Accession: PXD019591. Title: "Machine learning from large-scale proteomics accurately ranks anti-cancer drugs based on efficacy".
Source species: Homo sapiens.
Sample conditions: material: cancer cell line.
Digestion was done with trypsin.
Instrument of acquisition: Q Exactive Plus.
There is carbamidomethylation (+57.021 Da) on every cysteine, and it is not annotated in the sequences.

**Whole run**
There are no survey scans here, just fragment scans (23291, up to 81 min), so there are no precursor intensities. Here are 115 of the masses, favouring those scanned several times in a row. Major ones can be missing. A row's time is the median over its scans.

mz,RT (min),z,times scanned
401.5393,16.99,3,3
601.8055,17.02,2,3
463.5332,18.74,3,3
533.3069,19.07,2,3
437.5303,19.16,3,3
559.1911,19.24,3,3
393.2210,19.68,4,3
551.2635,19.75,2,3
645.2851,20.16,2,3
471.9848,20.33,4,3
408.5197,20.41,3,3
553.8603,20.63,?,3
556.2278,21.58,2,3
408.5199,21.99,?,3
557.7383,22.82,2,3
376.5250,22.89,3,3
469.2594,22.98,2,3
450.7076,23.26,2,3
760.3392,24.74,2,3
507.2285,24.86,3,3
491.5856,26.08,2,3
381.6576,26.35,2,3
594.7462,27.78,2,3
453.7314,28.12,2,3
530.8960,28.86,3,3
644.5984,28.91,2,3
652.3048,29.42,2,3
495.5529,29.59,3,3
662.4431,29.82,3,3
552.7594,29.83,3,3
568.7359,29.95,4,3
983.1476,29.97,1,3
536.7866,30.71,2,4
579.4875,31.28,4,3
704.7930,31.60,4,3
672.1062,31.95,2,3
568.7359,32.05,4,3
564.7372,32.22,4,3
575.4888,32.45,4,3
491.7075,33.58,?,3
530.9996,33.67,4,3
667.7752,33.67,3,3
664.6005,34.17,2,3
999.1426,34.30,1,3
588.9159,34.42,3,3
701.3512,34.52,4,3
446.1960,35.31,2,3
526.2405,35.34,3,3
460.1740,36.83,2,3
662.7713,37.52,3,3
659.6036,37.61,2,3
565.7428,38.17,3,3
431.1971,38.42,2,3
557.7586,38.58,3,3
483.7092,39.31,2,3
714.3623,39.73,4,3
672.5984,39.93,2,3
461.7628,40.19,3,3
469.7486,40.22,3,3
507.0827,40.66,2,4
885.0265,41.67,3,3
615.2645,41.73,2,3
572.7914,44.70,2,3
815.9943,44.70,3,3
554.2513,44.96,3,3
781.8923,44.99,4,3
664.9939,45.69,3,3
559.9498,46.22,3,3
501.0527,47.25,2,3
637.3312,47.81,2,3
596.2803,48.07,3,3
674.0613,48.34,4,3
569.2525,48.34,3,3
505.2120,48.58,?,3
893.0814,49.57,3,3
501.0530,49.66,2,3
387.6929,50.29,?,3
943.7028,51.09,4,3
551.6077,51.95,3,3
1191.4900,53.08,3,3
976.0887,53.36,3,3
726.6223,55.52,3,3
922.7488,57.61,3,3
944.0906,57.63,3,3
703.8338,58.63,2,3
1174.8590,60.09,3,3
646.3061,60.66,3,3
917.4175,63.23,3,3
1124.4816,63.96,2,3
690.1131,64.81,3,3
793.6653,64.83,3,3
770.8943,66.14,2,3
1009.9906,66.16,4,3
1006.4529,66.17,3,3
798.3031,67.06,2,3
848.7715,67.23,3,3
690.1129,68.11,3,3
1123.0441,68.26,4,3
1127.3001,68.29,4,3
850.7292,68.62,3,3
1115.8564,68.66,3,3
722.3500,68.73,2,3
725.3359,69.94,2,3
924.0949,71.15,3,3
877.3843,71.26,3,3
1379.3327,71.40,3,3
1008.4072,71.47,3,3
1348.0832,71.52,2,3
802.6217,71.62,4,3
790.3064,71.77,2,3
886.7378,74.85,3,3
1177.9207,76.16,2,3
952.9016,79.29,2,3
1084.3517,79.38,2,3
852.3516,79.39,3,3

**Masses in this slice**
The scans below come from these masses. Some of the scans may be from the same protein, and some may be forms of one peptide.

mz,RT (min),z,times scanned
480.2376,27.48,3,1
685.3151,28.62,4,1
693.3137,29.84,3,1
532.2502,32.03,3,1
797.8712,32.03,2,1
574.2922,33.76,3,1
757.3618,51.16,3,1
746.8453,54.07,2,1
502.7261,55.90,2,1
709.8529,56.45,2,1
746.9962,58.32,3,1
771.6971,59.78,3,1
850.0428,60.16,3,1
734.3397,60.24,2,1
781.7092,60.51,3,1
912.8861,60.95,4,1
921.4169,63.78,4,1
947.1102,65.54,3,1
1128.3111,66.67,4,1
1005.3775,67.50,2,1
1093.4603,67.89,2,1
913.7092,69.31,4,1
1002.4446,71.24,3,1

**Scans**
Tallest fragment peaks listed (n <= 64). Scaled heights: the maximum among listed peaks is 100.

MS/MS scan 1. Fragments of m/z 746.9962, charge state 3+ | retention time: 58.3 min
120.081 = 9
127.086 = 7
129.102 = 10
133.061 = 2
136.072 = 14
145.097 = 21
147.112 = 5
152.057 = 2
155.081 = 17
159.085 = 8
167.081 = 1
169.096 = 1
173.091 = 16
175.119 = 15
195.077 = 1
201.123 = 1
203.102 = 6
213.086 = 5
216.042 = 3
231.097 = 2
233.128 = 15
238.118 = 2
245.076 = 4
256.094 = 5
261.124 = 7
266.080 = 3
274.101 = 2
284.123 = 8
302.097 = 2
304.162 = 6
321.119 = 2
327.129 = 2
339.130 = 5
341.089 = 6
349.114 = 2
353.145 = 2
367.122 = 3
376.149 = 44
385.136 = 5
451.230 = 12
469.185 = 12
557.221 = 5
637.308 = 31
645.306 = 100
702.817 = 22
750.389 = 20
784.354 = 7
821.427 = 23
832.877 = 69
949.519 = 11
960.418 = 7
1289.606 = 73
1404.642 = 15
Match: ATEDGTPYDPY[+79.9663]KALWFER
Certainty: very high, 99%
Protein: Oxysterol-binding protein 1 (OSBP, P22059)
Marked peaks:
imm. F 120.08
a2 145.10
b2-H2O 155.08
b2 173.09
y1 175.12
int(TE-CO) 203.10
int(DP) 213.09
imm. Y(ph) 216.04
int(TE) 231.10
int(PY-CO) 233.13
int(ED) 245.08
int(DGT-H2O) 256.09
int(PY) 261.12
int(DGT) 274.10
b3-H2O 284.12
int(EDG) 302.10
y2 304.16
int(PY[+79.9663]) 341.09
int(PYD) 376.15
y3 451.23
int(PY[+79.9663]K) 469.19
b6-H2O 557.22
y4 637.31
y9²⁺ 645.31
y10²⁺ 702.82
y5 750.39
y11²⁺ 784.35
y6 821.43
y12²⁺ 832.88
y7 949.52
y15-H2O²⁺ 960.42
y9 1289.61
y10 1404.64

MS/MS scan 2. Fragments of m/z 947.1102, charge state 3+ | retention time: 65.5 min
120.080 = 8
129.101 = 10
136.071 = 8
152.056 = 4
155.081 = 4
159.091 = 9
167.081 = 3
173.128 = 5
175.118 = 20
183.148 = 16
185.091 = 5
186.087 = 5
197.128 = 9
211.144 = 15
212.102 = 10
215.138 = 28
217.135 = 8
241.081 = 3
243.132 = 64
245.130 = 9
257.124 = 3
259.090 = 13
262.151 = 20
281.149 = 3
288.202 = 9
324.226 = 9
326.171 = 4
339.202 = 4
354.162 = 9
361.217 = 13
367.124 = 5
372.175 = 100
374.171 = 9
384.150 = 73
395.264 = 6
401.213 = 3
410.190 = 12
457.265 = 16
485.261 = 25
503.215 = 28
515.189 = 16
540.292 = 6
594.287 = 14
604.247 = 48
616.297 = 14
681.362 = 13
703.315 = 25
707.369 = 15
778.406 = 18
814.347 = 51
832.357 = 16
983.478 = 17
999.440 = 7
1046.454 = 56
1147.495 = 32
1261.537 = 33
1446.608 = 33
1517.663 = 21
Match: IEEIMPNGDPLLAGQNTVDEVY[+79.9663]VSR
Certainty: very high, 99%
Protein: Signal transducer and activator of transcription 2 (STAT2, P52630)
Marked peaks:
y1 175.12
int(PL-CO) 183.15
int(GQ) 186.09
int(PL) 211.14
int(PN) 212.10
a2 215.14
int(IM-CO) 217.14
int(EE-H2O) 241.08
b2 243.13
int(IM) 245.13
int(AGQ) 257.12
int(EE) 259.09
y2 262.15
int(PLL) 324.23
int(DPL) 326.17
b3-H2O 354.16
y3 361.22
b3 372.18
int(EIM) 374.17
int(PNGD) 384.15
int(PLLA) 395.26
a4 457.27
b4 485.26
int(EEIM) 503.22
int(PNGDPL) 594.29
y4 604.25
b5 616.30
y5 703.32
y6-H2O 814.35
y6 832.36
b9 999.44
y8 1046.45
y9 1147.50
y10 1261.54
y12 1446.61
y13 1517.66

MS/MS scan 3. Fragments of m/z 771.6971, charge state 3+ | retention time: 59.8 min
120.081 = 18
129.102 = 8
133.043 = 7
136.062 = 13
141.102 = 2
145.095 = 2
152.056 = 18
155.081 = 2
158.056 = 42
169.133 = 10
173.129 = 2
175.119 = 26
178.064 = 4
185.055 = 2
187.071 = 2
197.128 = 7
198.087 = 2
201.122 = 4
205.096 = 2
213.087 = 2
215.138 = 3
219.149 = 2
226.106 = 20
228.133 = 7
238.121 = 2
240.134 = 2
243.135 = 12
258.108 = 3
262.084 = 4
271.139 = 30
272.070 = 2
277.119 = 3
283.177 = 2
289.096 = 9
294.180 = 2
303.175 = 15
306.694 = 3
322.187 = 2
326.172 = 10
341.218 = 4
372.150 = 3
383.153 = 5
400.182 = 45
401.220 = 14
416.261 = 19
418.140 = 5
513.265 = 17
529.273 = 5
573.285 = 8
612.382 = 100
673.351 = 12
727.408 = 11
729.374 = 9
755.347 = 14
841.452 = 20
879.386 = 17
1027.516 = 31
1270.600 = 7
Match: [+43.0058]-NIELICQENEGENDPVLQR
Certainty: high, 90%
Protein: Microtubule-associated protein RP/EB family member 1 (MAPRE1, Q15691)
Marked peaks:
imm. C(cam) 133.04
b1 158.06
int(PV-CO) 169.13
y1 175.12
int(EG) 187.07
int(PV) 197.13
int(DP) 213.09
int(IE-CO) 215.14
int(IE) 243.14
int(QE) 258.11
b2 271.14
int(CQ) 289.10
y2 303.18
y5²⁺ 306.69
int(VLQ) 341.22
int(QEN) 372.15
b3-NH3 383.15
b3 400.18
y3 416.26
int(CQE) 418.14
b4 513.27
y5 612.38
y6 727.41
y13-H2O²⁺ 755.35
y7 841.45
y9 1027.52
y11 1270.60

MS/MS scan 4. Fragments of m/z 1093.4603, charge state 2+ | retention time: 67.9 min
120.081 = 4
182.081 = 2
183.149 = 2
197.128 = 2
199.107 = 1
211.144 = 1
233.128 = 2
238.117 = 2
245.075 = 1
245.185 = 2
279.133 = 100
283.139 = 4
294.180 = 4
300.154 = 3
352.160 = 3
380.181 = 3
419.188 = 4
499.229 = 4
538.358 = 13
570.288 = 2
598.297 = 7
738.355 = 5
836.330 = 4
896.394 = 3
Match: LADFGSASM[+15.9949]AS[+79.9663]PANSFVGTPY
Certainty: moderate, 70%
Next best: LADFGSASM[+15.9949]ASPANS[+79.9663]FVGTPY [very low, 15%]
Protein: Serine/threonine-protein kinase TAO1 (TAOK1, Q7L7X3) (or a close relative)
Marked peaks under the best match:
imm. F 120.08
y1 182.08
int(TP) 199.11
y2 279.13
int(PAN) 283.14
b3 300.15
y3 380.18
y4-H2O 419.19

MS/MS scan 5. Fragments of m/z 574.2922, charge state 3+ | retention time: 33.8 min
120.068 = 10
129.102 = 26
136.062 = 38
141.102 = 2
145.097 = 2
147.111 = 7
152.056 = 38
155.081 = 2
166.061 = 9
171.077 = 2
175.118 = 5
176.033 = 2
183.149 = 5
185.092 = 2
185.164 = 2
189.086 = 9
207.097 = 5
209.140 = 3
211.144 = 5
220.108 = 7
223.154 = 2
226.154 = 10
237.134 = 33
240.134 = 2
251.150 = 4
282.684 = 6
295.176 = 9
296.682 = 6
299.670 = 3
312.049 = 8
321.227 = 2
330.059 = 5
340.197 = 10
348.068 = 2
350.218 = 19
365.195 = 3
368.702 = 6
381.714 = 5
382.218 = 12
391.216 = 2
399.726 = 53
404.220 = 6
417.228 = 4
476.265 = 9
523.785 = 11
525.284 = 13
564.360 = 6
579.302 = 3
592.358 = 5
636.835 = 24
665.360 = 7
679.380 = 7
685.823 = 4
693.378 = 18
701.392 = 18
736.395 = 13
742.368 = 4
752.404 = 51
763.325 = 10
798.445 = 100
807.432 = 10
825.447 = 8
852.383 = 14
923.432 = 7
Match: KPLTS[+79.9663]SSAAPQRPIST
Certainty: very low, 30%
Next best: KPLTSS[+79.9663]SAAPQRPIST [very low, 20%]; KPLTSSS[+79.9663]AAPQRPIST [very low, 20%]; KPLT[+79.9663]SSSAAPQRPIST [very low, 20%]
Protein: Microtubule-associated protein RP/EB family member 1 (MAPRE1, Q15691)
Marked peaks under the best match:
y1 120.07
int(PL-CO) 183.15
y2-H2O 189.09
y2 207.10
int(PL) 211.14
b2 226.15
int(AAP) 240.13
b3-H2O 321.23
int(PQR) 382.22
y7-NH3²⁺ 391.22
y7²⁺ 399.73
int(PQRPI) 592.36
y6 701.39
y7 798.45
b9-H3PO4 825.45
b8 852.38

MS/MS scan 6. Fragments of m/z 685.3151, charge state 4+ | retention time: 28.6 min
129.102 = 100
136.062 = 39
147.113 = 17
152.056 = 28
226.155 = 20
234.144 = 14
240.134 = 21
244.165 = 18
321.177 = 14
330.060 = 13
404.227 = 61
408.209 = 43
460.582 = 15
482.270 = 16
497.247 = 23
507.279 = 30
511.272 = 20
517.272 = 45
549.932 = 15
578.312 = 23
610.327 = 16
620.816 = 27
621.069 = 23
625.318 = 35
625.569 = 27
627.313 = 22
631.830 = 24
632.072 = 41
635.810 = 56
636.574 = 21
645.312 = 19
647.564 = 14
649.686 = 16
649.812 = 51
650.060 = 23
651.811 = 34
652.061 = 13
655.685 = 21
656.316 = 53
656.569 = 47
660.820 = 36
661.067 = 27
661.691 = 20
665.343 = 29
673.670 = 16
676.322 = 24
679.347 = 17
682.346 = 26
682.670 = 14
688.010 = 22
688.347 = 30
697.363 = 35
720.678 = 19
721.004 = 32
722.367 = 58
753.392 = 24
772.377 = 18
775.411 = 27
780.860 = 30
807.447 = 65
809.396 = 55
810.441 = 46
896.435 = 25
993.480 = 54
Match: ERPVQSLKTS[+79.9663]RDTS[+79.9663]PSSGSAVSSSK
Certainty: low, 45%
Next best: ERPVQSLKT[+79.9663]SRDTS[+79.9663]PSSGSAVSSSK [very low, 25%]; ERPVQSLKTSRDT[+79.9663]S[+79.9663]PSSGSAVSSSK [very low, 15%]; ERPVQSLKT[+79.9663]S[+79.9663]RDTSPSSGSAVSSSK [very low, 5%]
Protein: Periphilin-1 (PPHLN1, Q8NEY8)
Marked peaks under the best match:
y1-H2O 129.10
y1 147.11
y2 234.14
y3 321.18
y4 408.21
b4 482.27
y11²⁺ 497.25
y5 507.28
y6 578.31
b5 610.33
precursor-H3PO4⁴⁺ 660.82
precursor-H3PO4⁴⁺ M+1 661.07
y7 665.34
b6-H2O 679.35
b6 697.36
y8 722.37
y9 809.40
b7 810.44
y10 896.44
y11 993.48

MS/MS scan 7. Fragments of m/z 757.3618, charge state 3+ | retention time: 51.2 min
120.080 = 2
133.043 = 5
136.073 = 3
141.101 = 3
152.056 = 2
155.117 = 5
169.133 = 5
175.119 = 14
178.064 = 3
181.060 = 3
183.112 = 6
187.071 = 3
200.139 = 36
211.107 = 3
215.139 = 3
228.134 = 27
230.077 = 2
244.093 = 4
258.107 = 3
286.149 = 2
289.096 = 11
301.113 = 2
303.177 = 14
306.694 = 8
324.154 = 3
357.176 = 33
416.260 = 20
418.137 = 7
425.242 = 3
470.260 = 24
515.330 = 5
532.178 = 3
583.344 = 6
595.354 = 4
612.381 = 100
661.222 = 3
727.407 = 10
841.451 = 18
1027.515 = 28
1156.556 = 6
Compared with scan 3, this peptide measures about 43.01 Da lighter. Shared peaks include scan 3's y1, y2, y3, y5, y5²⁺, y6, y7 and y9. Moved by the same mass: scan 3's b2 to 228.13, b3 to 357.18, b4 to 470.26.
Match: NIELICQENEGENDPVLQR
Certainty: very high, 99%
Protein: Microtubule-associated protein RP/EB family member 1 (MAPRE1, Q15691)
Marked peaks:
imm. C(cam) 133.04
y1 175.12
int(EG) 187.07
a2 200.14
b2-NH3 211.11
b2 228.13
int(ND) 230.08
int(EN) 244.09
int(QE) 258.11
y2-NH3 286.15
int(CQ) 289.10
int(NEG) 301.11
y2 303.18
y5²⁺ 306.69
b3 357.18
y3 416.26
int(CQE) 418.14
int(DPVL) 425.24
b4 470.26
y4 515.33
int(CQEN) 532.18
b5 583.34
y5-NH3 595.35
y5 612.38
y6 727.41
y7 841.45
y9 1027.52
y10 1156.56

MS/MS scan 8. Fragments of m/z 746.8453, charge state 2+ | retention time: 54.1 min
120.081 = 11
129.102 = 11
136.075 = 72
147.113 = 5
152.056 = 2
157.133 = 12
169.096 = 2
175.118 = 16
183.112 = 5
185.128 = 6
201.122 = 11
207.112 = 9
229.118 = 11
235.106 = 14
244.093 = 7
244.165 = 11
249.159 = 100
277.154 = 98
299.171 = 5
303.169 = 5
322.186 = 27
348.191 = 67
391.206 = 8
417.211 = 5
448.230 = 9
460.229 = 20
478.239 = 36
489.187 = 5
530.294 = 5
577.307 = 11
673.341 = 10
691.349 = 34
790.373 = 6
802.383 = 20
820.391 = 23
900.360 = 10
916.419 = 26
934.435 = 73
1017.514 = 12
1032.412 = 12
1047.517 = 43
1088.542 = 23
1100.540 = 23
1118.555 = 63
Match: IYALNENVSS[+79.9663]FR
Certainty: very high, 98%
Protein: UV radiation resistance-associated gene protein (UVRAG, Q9P2Y5)
Marked peaks:
imm. F 120.08
imm. Y 136.08
int(AL-CO) 157.13
y1 175.12
int(AL) 185.13
int(YA-CO) 207.11
int(YA) 235.11
int(NE) 244.09
a2 249.16
b2 277.15
int(ALN) 299.17
y2 322.19
b3 348.19
y3-H3PO4 391.21
y4-H3PO4 478.24
y3 489.19
y5-H3PO4 577.31
y6-H3PO4 691.35
y7-H3PO4 820.39
y7-H2O 900.36
y8-H3PO4 934.44
y8 1032.41
y9-H3PO4 1047.52
y10-H3PO4 1118.56

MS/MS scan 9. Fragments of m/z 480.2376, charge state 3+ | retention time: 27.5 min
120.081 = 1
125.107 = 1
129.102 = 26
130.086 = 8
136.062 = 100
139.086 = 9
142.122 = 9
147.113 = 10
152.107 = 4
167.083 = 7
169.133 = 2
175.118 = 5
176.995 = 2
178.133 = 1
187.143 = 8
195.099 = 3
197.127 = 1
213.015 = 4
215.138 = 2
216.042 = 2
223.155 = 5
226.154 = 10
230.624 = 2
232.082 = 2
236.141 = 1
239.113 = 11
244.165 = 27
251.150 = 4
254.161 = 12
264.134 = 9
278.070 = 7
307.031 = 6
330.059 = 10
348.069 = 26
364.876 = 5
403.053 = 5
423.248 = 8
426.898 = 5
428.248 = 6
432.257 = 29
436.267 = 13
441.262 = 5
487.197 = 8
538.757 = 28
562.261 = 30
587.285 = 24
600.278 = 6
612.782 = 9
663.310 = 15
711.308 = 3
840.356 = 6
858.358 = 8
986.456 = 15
Match: LTTHKEELY[+79.9663]PK
Certainty: very high, 99%
Protein: Protein misato homolog 1 (MSTO1, Q9BUK6)
Marked peaks:
y1-H2O 129.10
y1-NH3 130.09
y1 147.11
a2 187.14
b2-H2O 197.13
b2 215.14
imm. Y(ph) 216.04
y2-H2O 226.15
y2 244.17
y3 487.20
y8²⁺ 562.26
y4 600.28
y9²⁺ 612.78
y10²⁺ 663.31
y5-H2O 711.31
y6-H2O 840.36
y6 858.36
y7 986.46

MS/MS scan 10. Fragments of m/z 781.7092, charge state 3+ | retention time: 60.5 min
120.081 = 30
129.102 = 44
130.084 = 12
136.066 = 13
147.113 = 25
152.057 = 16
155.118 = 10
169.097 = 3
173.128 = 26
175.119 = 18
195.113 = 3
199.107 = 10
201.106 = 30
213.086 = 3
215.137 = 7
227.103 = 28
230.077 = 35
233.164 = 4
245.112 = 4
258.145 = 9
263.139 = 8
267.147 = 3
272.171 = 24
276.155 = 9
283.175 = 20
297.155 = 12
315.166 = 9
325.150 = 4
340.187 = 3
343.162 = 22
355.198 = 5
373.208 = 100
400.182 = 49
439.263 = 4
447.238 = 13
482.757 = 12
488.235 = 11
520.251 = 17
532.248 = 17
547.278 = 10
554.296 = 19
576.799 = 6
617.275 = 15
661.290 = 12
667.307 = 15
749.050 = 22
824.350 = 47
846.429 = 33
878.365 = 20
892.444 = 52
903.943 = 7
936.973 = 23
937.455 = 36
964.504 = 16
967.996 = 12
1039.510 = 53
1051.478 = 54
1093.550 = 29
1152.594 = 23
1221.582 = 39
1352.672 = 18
Match: AGS[+79.9663]LKDPEIAELFFKEDPEK
Certainty: very high, 99%
Protein: Serine/threonine-protein kinase TAO1 (TAOK1, Q7L7X3)
Marked peaks:
imm. F 120.08
y1-H2O 129.10
y1-NH3 130.08
y1 147.11
int(PE-CO) 199.11
int(DP) 213.09
int(PE) 227.10
y2-H2O 258.15
y2 276.16
int(PEI) 340.19
y3-H2O 355.20
y3 373.21
b5-H3PO4 439.26
b9-H3PO4²⁺ 447.24
b10-H3PO4²⁺ 482.76
y4 488.24
b11-H3PO4²⁺ 547.28
b6-H3PO4 554.30
y9²⁺ 576.80
y5 617.28
precursor-H3PO4³⁺ 749.05
y14²⁺ 846.43
b8 878.37
y7 892.44
y15²⁺ 903.94
b17-H3PO4²⁺ 936.97
b10-H3PO4 964.50
y16²⁺ 968.00
y8 1039.51
b11-H3PO4 1093.55
y9 1152.59
y11 1352.67

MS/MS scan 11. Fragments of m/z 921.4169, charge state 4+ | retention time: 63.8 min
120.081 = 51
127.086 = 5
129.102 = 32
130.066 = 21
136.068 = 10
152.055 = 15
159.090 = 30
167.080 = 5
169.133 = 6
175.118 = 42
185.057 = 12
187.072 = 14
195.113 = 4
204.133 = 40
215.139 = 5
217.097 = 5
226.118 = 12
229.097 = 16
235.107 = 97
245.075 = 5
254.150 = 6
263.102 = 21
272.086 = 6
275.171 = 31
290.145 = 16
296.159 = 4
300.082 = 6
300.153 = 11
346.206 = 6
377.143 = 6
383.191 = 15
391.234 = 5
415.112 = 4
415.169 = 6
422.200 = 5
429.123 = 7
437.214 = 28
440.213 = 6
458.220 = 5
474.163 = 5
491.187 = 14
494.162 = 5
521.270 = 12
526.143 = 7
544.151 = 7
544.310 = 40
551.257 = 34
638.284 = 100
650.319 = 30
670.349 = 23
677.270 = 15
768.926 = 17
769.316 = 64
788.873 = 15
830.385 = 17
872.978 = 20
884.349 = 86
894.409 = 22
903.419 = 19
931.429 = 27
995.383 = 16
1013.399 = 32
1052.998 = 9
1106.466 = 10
Match: EGITGPPADSSKPIGPDDAIDALSSDFTCGS[+79.9663]PTAAGK
Certainty: high, 90%
Protein: Calpastatin (CAST, P20810)
Marked peaks:
imm. F 120.08
y1-H2O 129.10
b2 187.07
y2 204.13
y3 275.17
b3 300.15
y4 346.21
b4-H2O 383.19
b5-H2O 440.21
b5 458.22
y6 544.31
y8-H3PO4 670.35
y9-H3PO4 830.39
b19-H2O²⁺ 894.41
b19²⁺ 903.42
y10-H3PO4 931.43
b22²⁺ 1053.00

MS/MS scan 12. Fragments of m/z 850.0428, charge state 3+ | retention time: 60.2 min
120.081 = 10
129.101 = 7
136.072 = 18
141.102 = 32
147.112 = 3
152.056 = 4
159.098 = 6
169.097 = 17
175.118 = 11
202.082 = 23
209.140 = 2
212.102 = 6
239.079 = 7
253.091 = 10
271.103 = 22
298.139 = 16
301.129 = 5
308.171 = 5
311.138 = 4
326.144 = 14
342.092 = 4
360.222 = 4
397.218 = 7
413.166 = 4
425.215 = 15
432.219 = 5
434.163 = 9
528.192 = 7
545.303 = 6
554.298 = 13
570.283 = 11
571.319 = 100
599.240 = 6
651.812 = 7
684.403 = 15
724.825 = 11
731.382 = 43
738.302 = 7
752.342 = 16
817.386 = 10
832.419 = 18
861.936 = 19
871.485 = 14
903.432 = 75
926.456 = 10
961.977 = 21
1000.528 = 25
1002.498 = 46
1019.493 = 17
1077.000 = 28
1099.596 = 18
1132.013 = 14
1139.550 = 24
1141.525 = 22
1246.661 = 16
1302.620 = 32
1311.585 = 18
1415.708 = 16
Match: S[+79.9663]VEDDAEGHLIYHVGDWLQER
Certainty: very high, 99%
Protein: Dual specificity protein kinase CLK2 (CLK2, P49760)
Marked peaks:
b2-H3PO4 169.10
y1 175.12
a2 239.08
b3-H3PO4 298.14
int(YH) 301.13
int(GHL) 308.17
b4-H3PO4 413.17
y3 432.22
b5-H3PO4 528.19
y4 545.30
y9²⁺ 570.28
y10²⁺ 651.81
b13-H3PO4²⁺ 724.83
y5 731.38
precursor-H3PO4³⁺ 817.39
y14²⁺ 861.94
y7 903.43
y15²⁺ 926.46
y16²⁺ 961.98
y8 1002.50
y17²⁺ 1019.49
y18²⁺ 1077.00
y9 1139.55
y19²⁺ 1141.53
y10 1302.62
b12-H3PO4 1311.59
y11 1415.71
Looks chimeric with: NSSYFVEWIPNNVK (2+, m/z 848.92): y1 147.11, b2 202.08, y3 360.22, y5 571.32, b5 599.24, y6 684.40

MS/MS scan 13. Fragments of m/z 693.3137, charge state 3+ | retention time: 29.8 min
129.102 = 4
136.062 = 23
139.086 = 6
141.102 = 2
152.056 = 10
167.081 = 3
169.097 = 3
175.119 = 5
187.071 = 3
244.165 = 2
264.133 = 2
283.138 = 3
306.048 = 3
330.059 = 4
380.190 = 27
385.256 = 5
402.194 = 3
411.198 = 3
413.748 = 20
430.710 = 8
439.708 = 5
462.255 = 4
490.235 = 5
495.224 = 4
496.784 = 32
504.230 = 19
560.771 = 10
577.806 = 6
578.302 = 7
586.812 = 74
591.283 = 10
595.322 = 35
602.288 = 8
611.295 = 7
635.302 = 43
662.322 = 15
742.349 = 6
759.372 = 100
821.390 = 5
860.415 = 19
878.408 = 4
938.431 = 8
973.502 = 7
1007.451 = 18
Match: S[+79.9663]PPREGSQGELTPANSQSR
Certainty: high, 95%
Protein: COP9 signalosome complex subunit 1 (GPS1, Q13098)
Marked peaks:
int(PA-CO) 141.10
b2-H3PO4 167.08
int(PA) 169.10
y1 175.12
int(EG) 187.07
b3-H3PO4 264.13
int(PAN) 283.14
y7²⁺ 380.19
b8-H3PO4²⁺ 411.20
y8²⁺ 430.71
b9-H3PO4²⁺ 439.71
b10-H3PO4²⁺ 504.23
b11-H3PO4²⁺ 560.77
y5 591.28
b12-H3PO4²⁺ 611.30
y6 662.32
y7-NH3 742.35
y7 759.37
b8-H3PO4 821.39
y8 860.42
b9-H3PO4 878.41
y9 973.50
b10-H3PO4 1007.45

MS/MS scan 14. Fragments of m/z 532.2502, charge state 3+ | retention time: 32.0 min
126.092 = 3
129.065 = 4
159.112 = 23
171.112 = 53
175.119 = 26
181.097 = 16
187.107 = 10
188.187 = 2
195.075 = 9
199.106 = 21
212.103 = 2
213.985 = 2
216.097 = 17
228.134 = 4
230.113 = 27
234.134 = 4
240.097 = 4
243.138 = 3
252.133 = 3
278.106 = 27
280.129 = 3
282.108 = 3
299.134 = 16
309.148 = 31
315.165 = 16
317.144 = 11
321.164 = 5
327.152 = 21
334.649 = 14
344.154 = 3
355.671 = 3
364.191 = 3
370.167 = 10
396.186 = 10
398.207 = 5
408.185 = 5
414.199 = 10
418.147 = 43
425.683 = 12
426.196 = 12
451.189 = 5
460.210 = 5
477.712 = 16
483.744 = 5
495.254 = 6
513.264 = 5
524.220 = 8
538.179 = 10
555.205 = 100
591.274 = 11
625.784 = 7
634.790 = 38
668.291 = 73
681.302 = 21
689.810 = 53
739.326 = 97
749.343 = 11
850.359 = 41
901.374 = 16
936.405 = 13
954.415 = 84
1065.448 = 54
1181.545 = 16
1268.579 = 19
Match: PTQSVQSQALHY[+79.9663]R
Certainty: very high, 99%
Protein: Serine/threonine-protein kinase TAO3 (TAOK3, Q9H2K8)
Marked peaks:
int(SV-CO) 159.11
a2 171.11
y1 175.12
b2-H2O 181.10
int(SV) 187.11
b2 199.11
int(TQ-H2O) 212.10
int(QS) 216.10
int(VQ) 228.13
int(TQ) 230.11
y3²⁺ 278.11
int(TQS-H2O) 299.13
int(QSV) 315.17
int(TQS) 317.14
y4²⁺ 334.65
int(QSQ) 344.15
y5²⁺ 370.17
b4-H2O 396.19
b4 414.20
y2 418.15
y6-NH3²⁺ 425.68
y7²⁺ 477.71
b5-H2O 495.25
b5 513.26
y3-NH3 538.18
y3 555.21
y9²⁺ 591.27
y10-H2O²⁺ 625.78
y10²⁺ 634.79
y4 668.29
y11-H2O²⁺ 689.81
y5 739.33
y12²⁺ 749.34
y6-NH3 850.36
y7-H2O 936.41
y7 954.42
y8-NH3 1065.45
y9 1181.55
y10 1268.58

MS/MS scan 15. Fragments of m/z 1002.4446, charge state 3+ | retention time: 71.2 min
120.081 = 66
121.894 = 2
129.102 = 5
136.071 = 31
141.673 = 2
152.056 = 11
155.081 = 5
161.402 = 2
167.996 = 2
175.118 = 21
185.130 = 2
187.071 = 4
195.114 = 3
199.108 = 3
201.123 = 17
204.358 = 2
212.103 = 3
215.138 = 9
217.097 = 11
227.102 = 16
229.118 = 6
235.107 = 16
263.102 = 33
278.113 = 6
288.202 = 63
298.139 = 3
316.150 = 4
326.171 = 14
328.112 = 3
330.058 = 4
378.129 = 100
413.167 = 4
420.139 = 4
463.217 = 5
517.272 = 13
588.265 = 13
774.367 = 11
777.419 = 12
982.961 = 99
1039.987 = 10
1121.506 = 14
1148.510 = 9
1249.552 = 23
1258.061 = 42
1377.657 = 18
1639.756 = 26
Match: FDDLSGEYNPEVFDKTY[+79.9663]QFLNDIR
Certainty: very high, 99%
Protein: Ribosomal RNA processing protein 36 homolog (RRP36, Q96EU6)
Marked peaks:
imm. F 120.08
y1 175.12
int(GE) 187.07
int(PE-CO) 199.11
int(LS) 201.12
int(NP) 212.10
int(PE) 227.10
int(DL) 229.12
a2 235.11
b2 263.10
int(YN) 278.11
y2 288.20
int(DLS-H2O) 298.14
int(DLS) 316.15
int(PEV) 326.17
b3 378.13
y4 517.27
int(PEVFD) 588.27
y6 777.42
y15²⁺ 982.96
y16²⁺ 1039.99
y17²⁺ 1121.51
y8 1148.51
y9 1249.55
y20²⁺ 1258.06
y10 1377.66
y12 1639.76

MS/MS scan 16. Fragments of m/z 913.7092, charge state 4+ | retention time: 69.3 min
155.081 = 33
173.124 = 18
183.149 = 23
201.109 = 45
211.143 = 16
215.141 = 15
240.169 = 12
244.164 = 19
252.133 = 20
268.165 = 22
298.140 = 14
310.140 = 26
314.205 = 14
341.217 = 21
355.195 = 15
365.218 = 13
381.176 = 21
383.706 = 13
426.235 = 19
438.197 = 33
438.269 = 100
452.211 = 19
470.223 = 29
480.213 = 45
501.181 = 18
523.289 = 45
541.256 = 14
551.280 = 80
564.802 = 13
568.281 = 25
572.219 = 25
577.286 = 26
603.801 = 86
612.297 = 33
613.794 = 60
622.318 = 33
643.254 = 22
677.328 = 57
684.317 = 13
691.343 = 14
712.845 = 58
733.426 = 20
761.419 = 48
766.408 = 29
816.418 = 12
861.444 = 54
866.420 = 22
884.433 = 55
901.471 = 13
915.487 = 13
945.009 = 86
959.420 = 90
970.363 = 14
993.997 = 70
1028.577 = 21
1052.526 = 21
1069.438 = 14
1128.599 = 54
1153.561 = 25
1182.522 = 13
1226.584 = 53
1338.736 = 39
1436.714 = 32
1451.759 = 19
Match: TVLGPDTAEPATAEAAVAPPDAGLPLPGLPAEGS[+79.9663]PPPK
Certainty: high, 90%
Protein: A-kinase anchor protein 1, mitochondrial (AKAP1, Q92667)
Marked peaks:
int(GP) 155.08
int(LP-CO) 183.15
int(LP) 211.14
y2 244.16
int(LGP) 268.17
int(AEP) 298.14
int(PPD) 310.14
b3 314.21
y3 341.22
int(VAPP) 365.22
int(APPD) 381.18
int(PPDAG) 438.20
y4 438.27
int(PATAE) 470.22
y9²⁺ 480.21
int(PPDAGL) 551.28
y12-H3PO4²⁺ 564.80
y12²⁺ 613.79
y9-H3PO4 861.44
b9-H2O 866.42
b9 884.43
y20-H3PO4²⁺ 945.01
y9 959.42
y20²⁺ 994.00
b11 1052.53
y12-H3PO4 1128.60
b12 1153.56
y12 1226.58
y14-H3PO4 1338.74
y14 1436.71

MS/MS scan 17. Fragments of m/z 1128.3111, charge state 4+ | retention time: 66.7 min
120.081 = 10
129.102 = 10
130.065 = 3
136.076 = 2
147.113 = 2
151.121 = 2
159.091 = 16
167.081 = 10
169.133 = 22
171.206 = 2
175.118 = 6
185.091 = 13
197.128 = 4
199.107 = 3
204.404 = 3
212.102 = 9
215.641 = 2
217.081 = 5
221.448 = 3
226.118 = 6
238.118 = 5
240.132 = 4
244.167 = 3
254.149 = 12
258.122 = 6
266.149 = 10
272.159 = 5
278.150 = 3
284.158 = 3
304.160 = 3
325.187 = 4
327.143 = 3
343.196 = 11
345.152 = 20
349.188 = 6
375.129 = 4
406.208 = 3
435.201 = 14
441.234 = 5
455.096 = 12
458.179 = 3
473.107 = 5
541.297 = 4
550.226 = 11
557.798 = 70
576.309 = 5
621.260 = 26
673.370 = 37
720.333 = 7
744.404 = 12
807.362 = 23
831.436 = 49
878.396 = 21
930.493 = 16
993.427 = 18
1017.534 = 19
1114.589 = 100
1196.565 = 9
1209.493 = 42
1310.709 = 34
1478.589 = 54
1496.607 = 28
Match: not identified

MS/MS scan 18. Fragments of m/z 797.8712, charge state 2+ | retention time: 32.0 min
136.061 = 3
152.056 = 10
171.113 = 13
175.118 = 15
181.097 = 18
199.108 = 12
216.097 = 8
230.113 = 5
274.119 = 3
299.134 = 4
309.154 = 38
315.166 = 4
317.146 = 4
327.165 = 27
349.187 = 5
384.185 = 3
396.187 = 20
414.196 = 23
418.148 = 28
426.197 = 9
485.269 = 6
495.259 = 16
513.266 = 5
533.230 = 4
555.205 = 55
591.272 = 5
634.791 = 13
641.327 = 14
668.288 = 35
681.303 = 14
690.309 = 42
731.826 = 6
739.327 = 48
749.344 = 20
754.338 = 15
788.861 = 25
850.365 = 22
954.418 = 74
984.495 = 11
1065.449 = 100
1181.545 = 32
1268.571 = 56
The same neutral mass as scan 14, in a different charge state and at about the same time. The peaks in common include that scan's y4, y5, y7, y9, y9²⁺, y10, y10²⁺ and y12²⁺.
Match: PTQSVQSQALHY[+79.9663]R
Certainty: very high, 99%
Protein: Serine/threonine-protein kinase TAO3 (TAOK3, Q9H2K8)
Marked peaks:
a2 171.11
y1 175.12
b2-H2O 181.10
b2 199.11
int(QS) 216.10
int(TQ) 230.11
int(TQS-H2O) 299.13
b3-H2O 309.15
int(QSV) 315.17
int(TQS) 317.15
b3 327.17
b4-H2O 396.19
b4 414.20
y2 418.15
a5 485.27
b5-H2O 495.26
b5 513.27
y8-NH3²⁺ 533.23
y3 555.21
y9²⁺ 591.27
y10²⁺ 634.79
b6 641.33
y4 668.29
y11-NH3²⁺ 690.31
y5 739.33
y12²⁺ 749.34
precursor-H2O²⁺ 788.86
y6-NH3 850.37
y7 954.42
y8-NH3 1065.45
y9 1181.55
y10 1268.57

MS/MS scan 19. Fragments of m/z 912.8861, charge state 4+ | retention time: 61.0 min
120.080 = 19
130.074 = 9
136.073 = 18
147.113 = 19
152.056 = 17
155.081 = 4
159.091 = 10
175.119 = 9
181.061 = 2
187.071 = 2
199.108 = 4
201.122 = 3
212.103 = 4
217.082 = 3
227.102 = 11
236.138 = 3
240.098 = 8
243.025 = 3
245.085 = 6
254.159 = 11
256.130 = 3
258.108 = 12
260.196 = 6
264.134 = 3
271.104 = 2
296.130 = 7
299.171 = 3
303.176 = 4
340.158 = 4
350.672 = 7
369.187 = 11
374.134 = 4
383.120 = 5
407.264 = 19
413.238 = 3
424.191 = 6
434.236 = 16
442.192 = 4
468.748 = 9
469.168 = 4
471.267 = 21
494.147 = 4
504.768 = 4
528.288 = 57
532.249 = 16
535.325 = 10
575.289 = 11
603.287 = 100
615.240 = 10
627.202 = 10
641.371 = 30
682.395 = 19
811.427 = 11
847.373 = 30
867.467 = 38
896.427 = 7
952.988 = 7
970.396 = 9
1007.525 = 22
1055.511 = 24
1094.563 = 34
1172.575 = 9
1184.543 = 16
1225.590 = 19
Match: GAEQDNPNQYSWGENYAGSSGLMSAS[+79.9663]PELGPAQR
Certainty: high, 90%
Protein: 4'-phosphopantetheine phosphatase (PANK4, Q9NVE7)
Marked peaks:
imm. Y 136.07
imm. W 159.09
y1 175.12
y4²⁺ 236.14
b3-H2O 240.10
b3 258.11
y2 303.18
int(PNQ) 340.16
y8²⁺ 434.24
y9-H3PO4²⁺ 468.75
y4 471.27
y5 528.29
b6 615.24
y6 641.37
y8 867.47
y10-H3PO4 1007.53
y11-H3PO4 1094.56
y12-H3PO4 1225.59

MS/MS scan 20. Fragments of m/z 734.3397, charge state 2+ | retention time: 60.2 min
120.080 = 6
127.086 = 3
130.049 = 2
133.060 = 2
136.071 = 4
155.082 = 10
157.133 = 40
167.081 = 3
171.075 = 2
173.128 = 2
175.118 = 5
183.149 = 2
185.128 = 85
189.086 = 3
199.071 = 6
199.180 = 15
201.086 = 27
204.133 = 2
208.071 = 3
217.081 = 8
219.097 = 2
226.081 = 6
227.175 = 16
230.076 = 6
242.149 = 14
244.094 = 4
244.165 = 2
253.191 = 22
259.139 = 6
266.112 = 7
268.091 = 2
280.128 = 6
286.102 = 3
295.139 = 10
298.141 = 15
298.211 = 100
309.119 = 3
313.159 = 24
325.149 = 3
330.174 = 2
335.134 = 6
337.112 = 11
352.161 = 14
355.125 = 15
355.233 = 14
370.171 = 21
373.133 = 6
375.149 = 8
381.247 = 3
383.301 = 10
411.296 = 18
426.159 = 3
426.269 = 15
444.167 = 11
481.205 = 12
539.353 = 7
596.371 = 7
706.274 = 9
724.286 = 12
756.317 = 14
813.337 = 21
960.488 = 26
Match: ALLLQGPSQSS[+79.9663]SEA
Certainty: very low, 30%
Next best: ALLLQGPSQS[+79.9663]SSEA [very low, 25%]; ALLLQGPS[+79.9663]QSSSEA [very low, 20%]; ALLLQGPSQSSS[+79.9663]EA [very low, 20%]
Protein: Regulator of G-protein signaling 19 (RGS19, P49795)
Marked peaks under the best match:
a2 157.13
b2 185.13
y2-H2O 201.09
y2 219.10
b3 298.21
int(LLQ) 355.23
int(QGPS) 370.17
y4-H3PO4 375.15
a4 383.30
b4 411.30
b5 539.35
b6 596.37

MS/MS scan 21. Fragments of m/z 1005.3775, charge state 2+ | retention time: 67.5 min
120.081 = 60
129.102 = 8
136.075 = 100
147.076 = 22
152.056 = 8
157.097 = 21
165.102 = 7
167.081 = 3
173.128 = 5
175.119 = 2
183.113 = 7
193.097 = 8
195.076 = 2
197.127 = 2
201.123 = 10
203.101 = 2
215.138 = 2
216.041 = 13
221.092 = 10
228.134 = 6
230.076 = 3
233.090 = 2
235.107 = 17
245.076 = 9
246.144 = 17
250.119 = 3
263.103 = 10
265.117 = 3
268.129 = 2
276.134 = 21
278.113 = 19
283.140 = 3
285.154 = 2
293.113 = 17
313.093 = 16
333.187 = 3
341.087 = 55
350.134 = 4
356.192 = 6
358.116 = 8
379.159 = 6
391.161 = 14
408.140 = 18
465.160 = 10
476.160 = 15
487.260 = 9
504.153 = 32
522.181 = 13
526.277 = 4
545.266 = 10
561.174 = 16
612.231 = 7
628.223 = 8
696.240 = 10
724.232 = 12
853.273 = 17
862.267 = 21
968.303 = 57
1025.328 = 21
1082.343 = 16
Match: GGYEDPY[+79.9663]YGYEDFQVGA
Certainty: moderate, 80%
Next best: GGYEDPYY[+79.9663]GYEDFQVGA [very low, 5%]
Protein: Heterogeneous nuclear ribonucleoprotein Q (SYNCRIP, O60506)
Marked peaks under the best match:
imm. F 120.08
imm. Y 136.08
y2 147.08
imm. Y(ph) 216.04
y3-H2O 228.13
y3 246.14
a3 250.12
b3 278.11
int(QVG) 285.15
int(GYE) 350.13
y4-H2O 356.19
int(DFQ) 391.16
int(YED) 408.14
int(GYED) 465.16
int(PY[+79.9663]Y) 504.15
b5 522.18
int(PY[+79.9663]YG) 561.17
int(PY[+79.9663]YGY) 724.23
int(PY[+79.9663]YGYE) 853.27
b7 862.27
b8 1025.33
b9 1082.34

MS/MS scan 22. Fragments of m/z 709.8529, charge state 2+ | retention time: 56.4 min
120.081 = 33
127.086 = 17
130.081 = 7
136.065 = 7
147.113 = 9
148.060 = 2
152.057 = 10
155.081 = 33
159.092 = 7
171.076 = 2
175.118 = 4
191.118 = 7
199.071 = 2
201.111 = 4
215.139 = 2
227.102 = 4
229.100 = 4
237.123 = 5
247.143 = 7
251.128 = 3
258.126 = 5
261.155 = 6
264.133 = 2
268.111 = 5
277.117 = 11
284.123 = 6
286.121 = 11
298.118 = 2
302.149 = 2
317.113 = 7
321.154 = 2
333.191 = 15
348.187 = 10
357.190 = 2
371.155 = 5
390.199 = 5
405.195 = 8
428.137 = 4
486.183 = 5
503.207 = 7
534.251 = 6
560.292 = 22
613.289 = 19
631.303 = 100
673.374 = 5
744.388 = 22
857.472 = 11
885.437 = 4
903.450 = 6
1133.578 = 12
Match: GPMFELLPGESNK
Certainty: very high, 99%
Protein: Serglycin (SRGN, P10124)
Marked peaks:
imm. F 120.08
a2 127.09
y1 147.11
b2 155.08
int(PM) 229.10
a3 258.13
y2 261.16
b3-H2O 268.11
int(FE) 277.12
int(PGE) 284.12
b3 286.12
y3 348.19
int(PGES) 371.16
int(FEL) 390.20
y5 534.25
y6-H2O 613.29
y6 631.30
y7 744.39
y8 857.47
y10 1133.58

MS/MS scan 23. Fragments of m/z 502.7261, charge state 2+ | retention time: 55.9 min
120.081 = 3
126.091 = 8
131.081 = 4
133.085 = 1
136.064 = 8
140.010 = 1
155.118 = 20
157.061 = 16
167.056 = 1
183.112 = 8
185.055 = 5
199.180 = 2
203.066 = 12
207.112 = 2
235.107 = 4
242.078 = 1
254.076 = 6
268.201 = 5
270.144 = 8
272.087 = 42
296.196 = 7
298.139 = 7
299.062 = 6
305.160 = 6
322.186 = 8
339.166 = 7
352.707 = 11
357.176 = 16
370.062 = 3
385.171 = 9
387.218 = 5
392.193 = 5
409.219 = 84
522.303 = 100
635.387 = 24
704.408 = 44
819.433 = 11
Match: SDS[+79.9663]LLSFR
Certainty: very high, 99%
Protein: Cdc42 effector protein 1 (CDC42EP1, Q00587)
Marked peaks:
imm. F 120.08
b2-H2O 185.06
b2 203.07
int(SF-CO) 207.11
int(SF) 235.11
b3-H3PO4 272.09
y2-NH3 305.16
y2 322.19
y6-H3PO4²⁺ 352.71
b3 370.06
b4-H3PO4 385.17
y3-NH3 392.19
y3 409.22
y4 522.30
y5 635.39
y6-H3PO4 704.41
y7-H3PO4 819.43

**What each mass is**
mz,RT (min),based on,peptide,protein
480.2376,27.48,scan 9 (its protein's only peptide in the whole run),LTTHKEELY[+79.9663]PK,MSTO1 (rests on one peptide)
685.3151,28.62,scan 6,ERPVQSLKTS[+79.9663]RDTS[+79.9663]PSSGSAVSSSK (site uncertain),PPHLN1
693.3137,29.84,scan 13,S[+79.9663]PPREGSQGELTPANSQSR,GPS1
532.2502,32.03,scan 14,PTQSVQSQALHY[+79.9663]R,TAOK3
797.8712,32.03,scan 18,PTQSVQSQALHY[+79.9663]R,TAOK3
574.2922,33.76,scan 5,KPLTS[+79.9663]SSAAPQRPIST (site uncertain),MAPRE1
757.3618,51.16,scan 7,NIELICQENEGENDPVLQR,MAPRE1
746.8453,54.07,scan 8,IYALNENVSS[+79.9663]FR,UVRAG
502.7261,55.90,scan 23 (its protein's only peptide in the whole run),SDS[+79.9663]LLSFR,CDC42EP1 (rests on one peptide)
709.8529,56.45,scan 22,GPMFELLPGESNK,SRGN
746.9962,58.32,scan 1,ATEDGTPYDPY[+79.9663]KALWFER,OSBP
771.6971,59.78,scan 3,[+43.0058]-NIELICQENEGENDPVLQR,MAPRE1
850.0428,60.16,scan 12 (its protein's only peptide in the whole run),S[+79.9663]VEDDAEGHLIYHVGDWLQER,CLK2 (rests on one peptide)
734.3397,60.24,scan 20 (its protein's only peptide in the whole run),ALLLQGPSQSS[+79.9663]SEA (site uncertain),RGS19 (rests on one peptide)
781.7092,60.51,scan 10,AGS[+79.9663]LKDPEIAELFFKEDPEK,TAOK1
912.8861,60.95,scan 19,GAEQDNPNQYSWGENYAGSSGLMSAS[+79.9663]PELGPAQR,PANK4
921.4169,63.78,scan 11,EGITGPPADSSKPIGPDDAIDALSSDFTCGS[+79.9663]PTAAGK,CAST
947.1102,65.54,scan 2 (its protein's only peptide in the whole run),IEEIMPNGDPLLAGQNTVDEVY[+79.9663]VSR,STAT2 (rests on one peptide)
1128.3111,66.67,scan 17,no label,-
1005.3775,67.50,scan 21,GGYEDPY[+79.9663]YGYEDFQVGA (site uncertain),SYNCRIP
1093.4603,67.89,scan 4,LADFGSASM[+15.9949]AS[+79.9663]PANSFVGTPY (site uncertain),TAOK1 (or a close relative)
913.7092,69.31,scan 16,TVLGPDTAEPATAEAAVAPPDAGLPLPGLPAEGS[+79.9663]PPPK,AKAP1
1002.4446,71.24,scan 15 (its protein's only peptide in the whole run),FDDLSGEYNPEVFDKTY[+79.9663]QFLNDIR,RRP36 (rests on one peptide)

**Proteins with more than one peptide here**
- Scans 3, 5 and 7: 2 peptides of Microtubule-associated protein RP/EB family member 1 (MAPRE1, Q15691). These scans cover residues 151-166 and 223-241 of its 268 residues.
- Scans 4 and 10: 2 peptides of Serine/threonine-protein kinase TAO1 (TAOK1, Q7L7X3). These scans cover residues 7-26 and 167-187 of its 1001 residues. 1 of the peptides could also come from a close relative.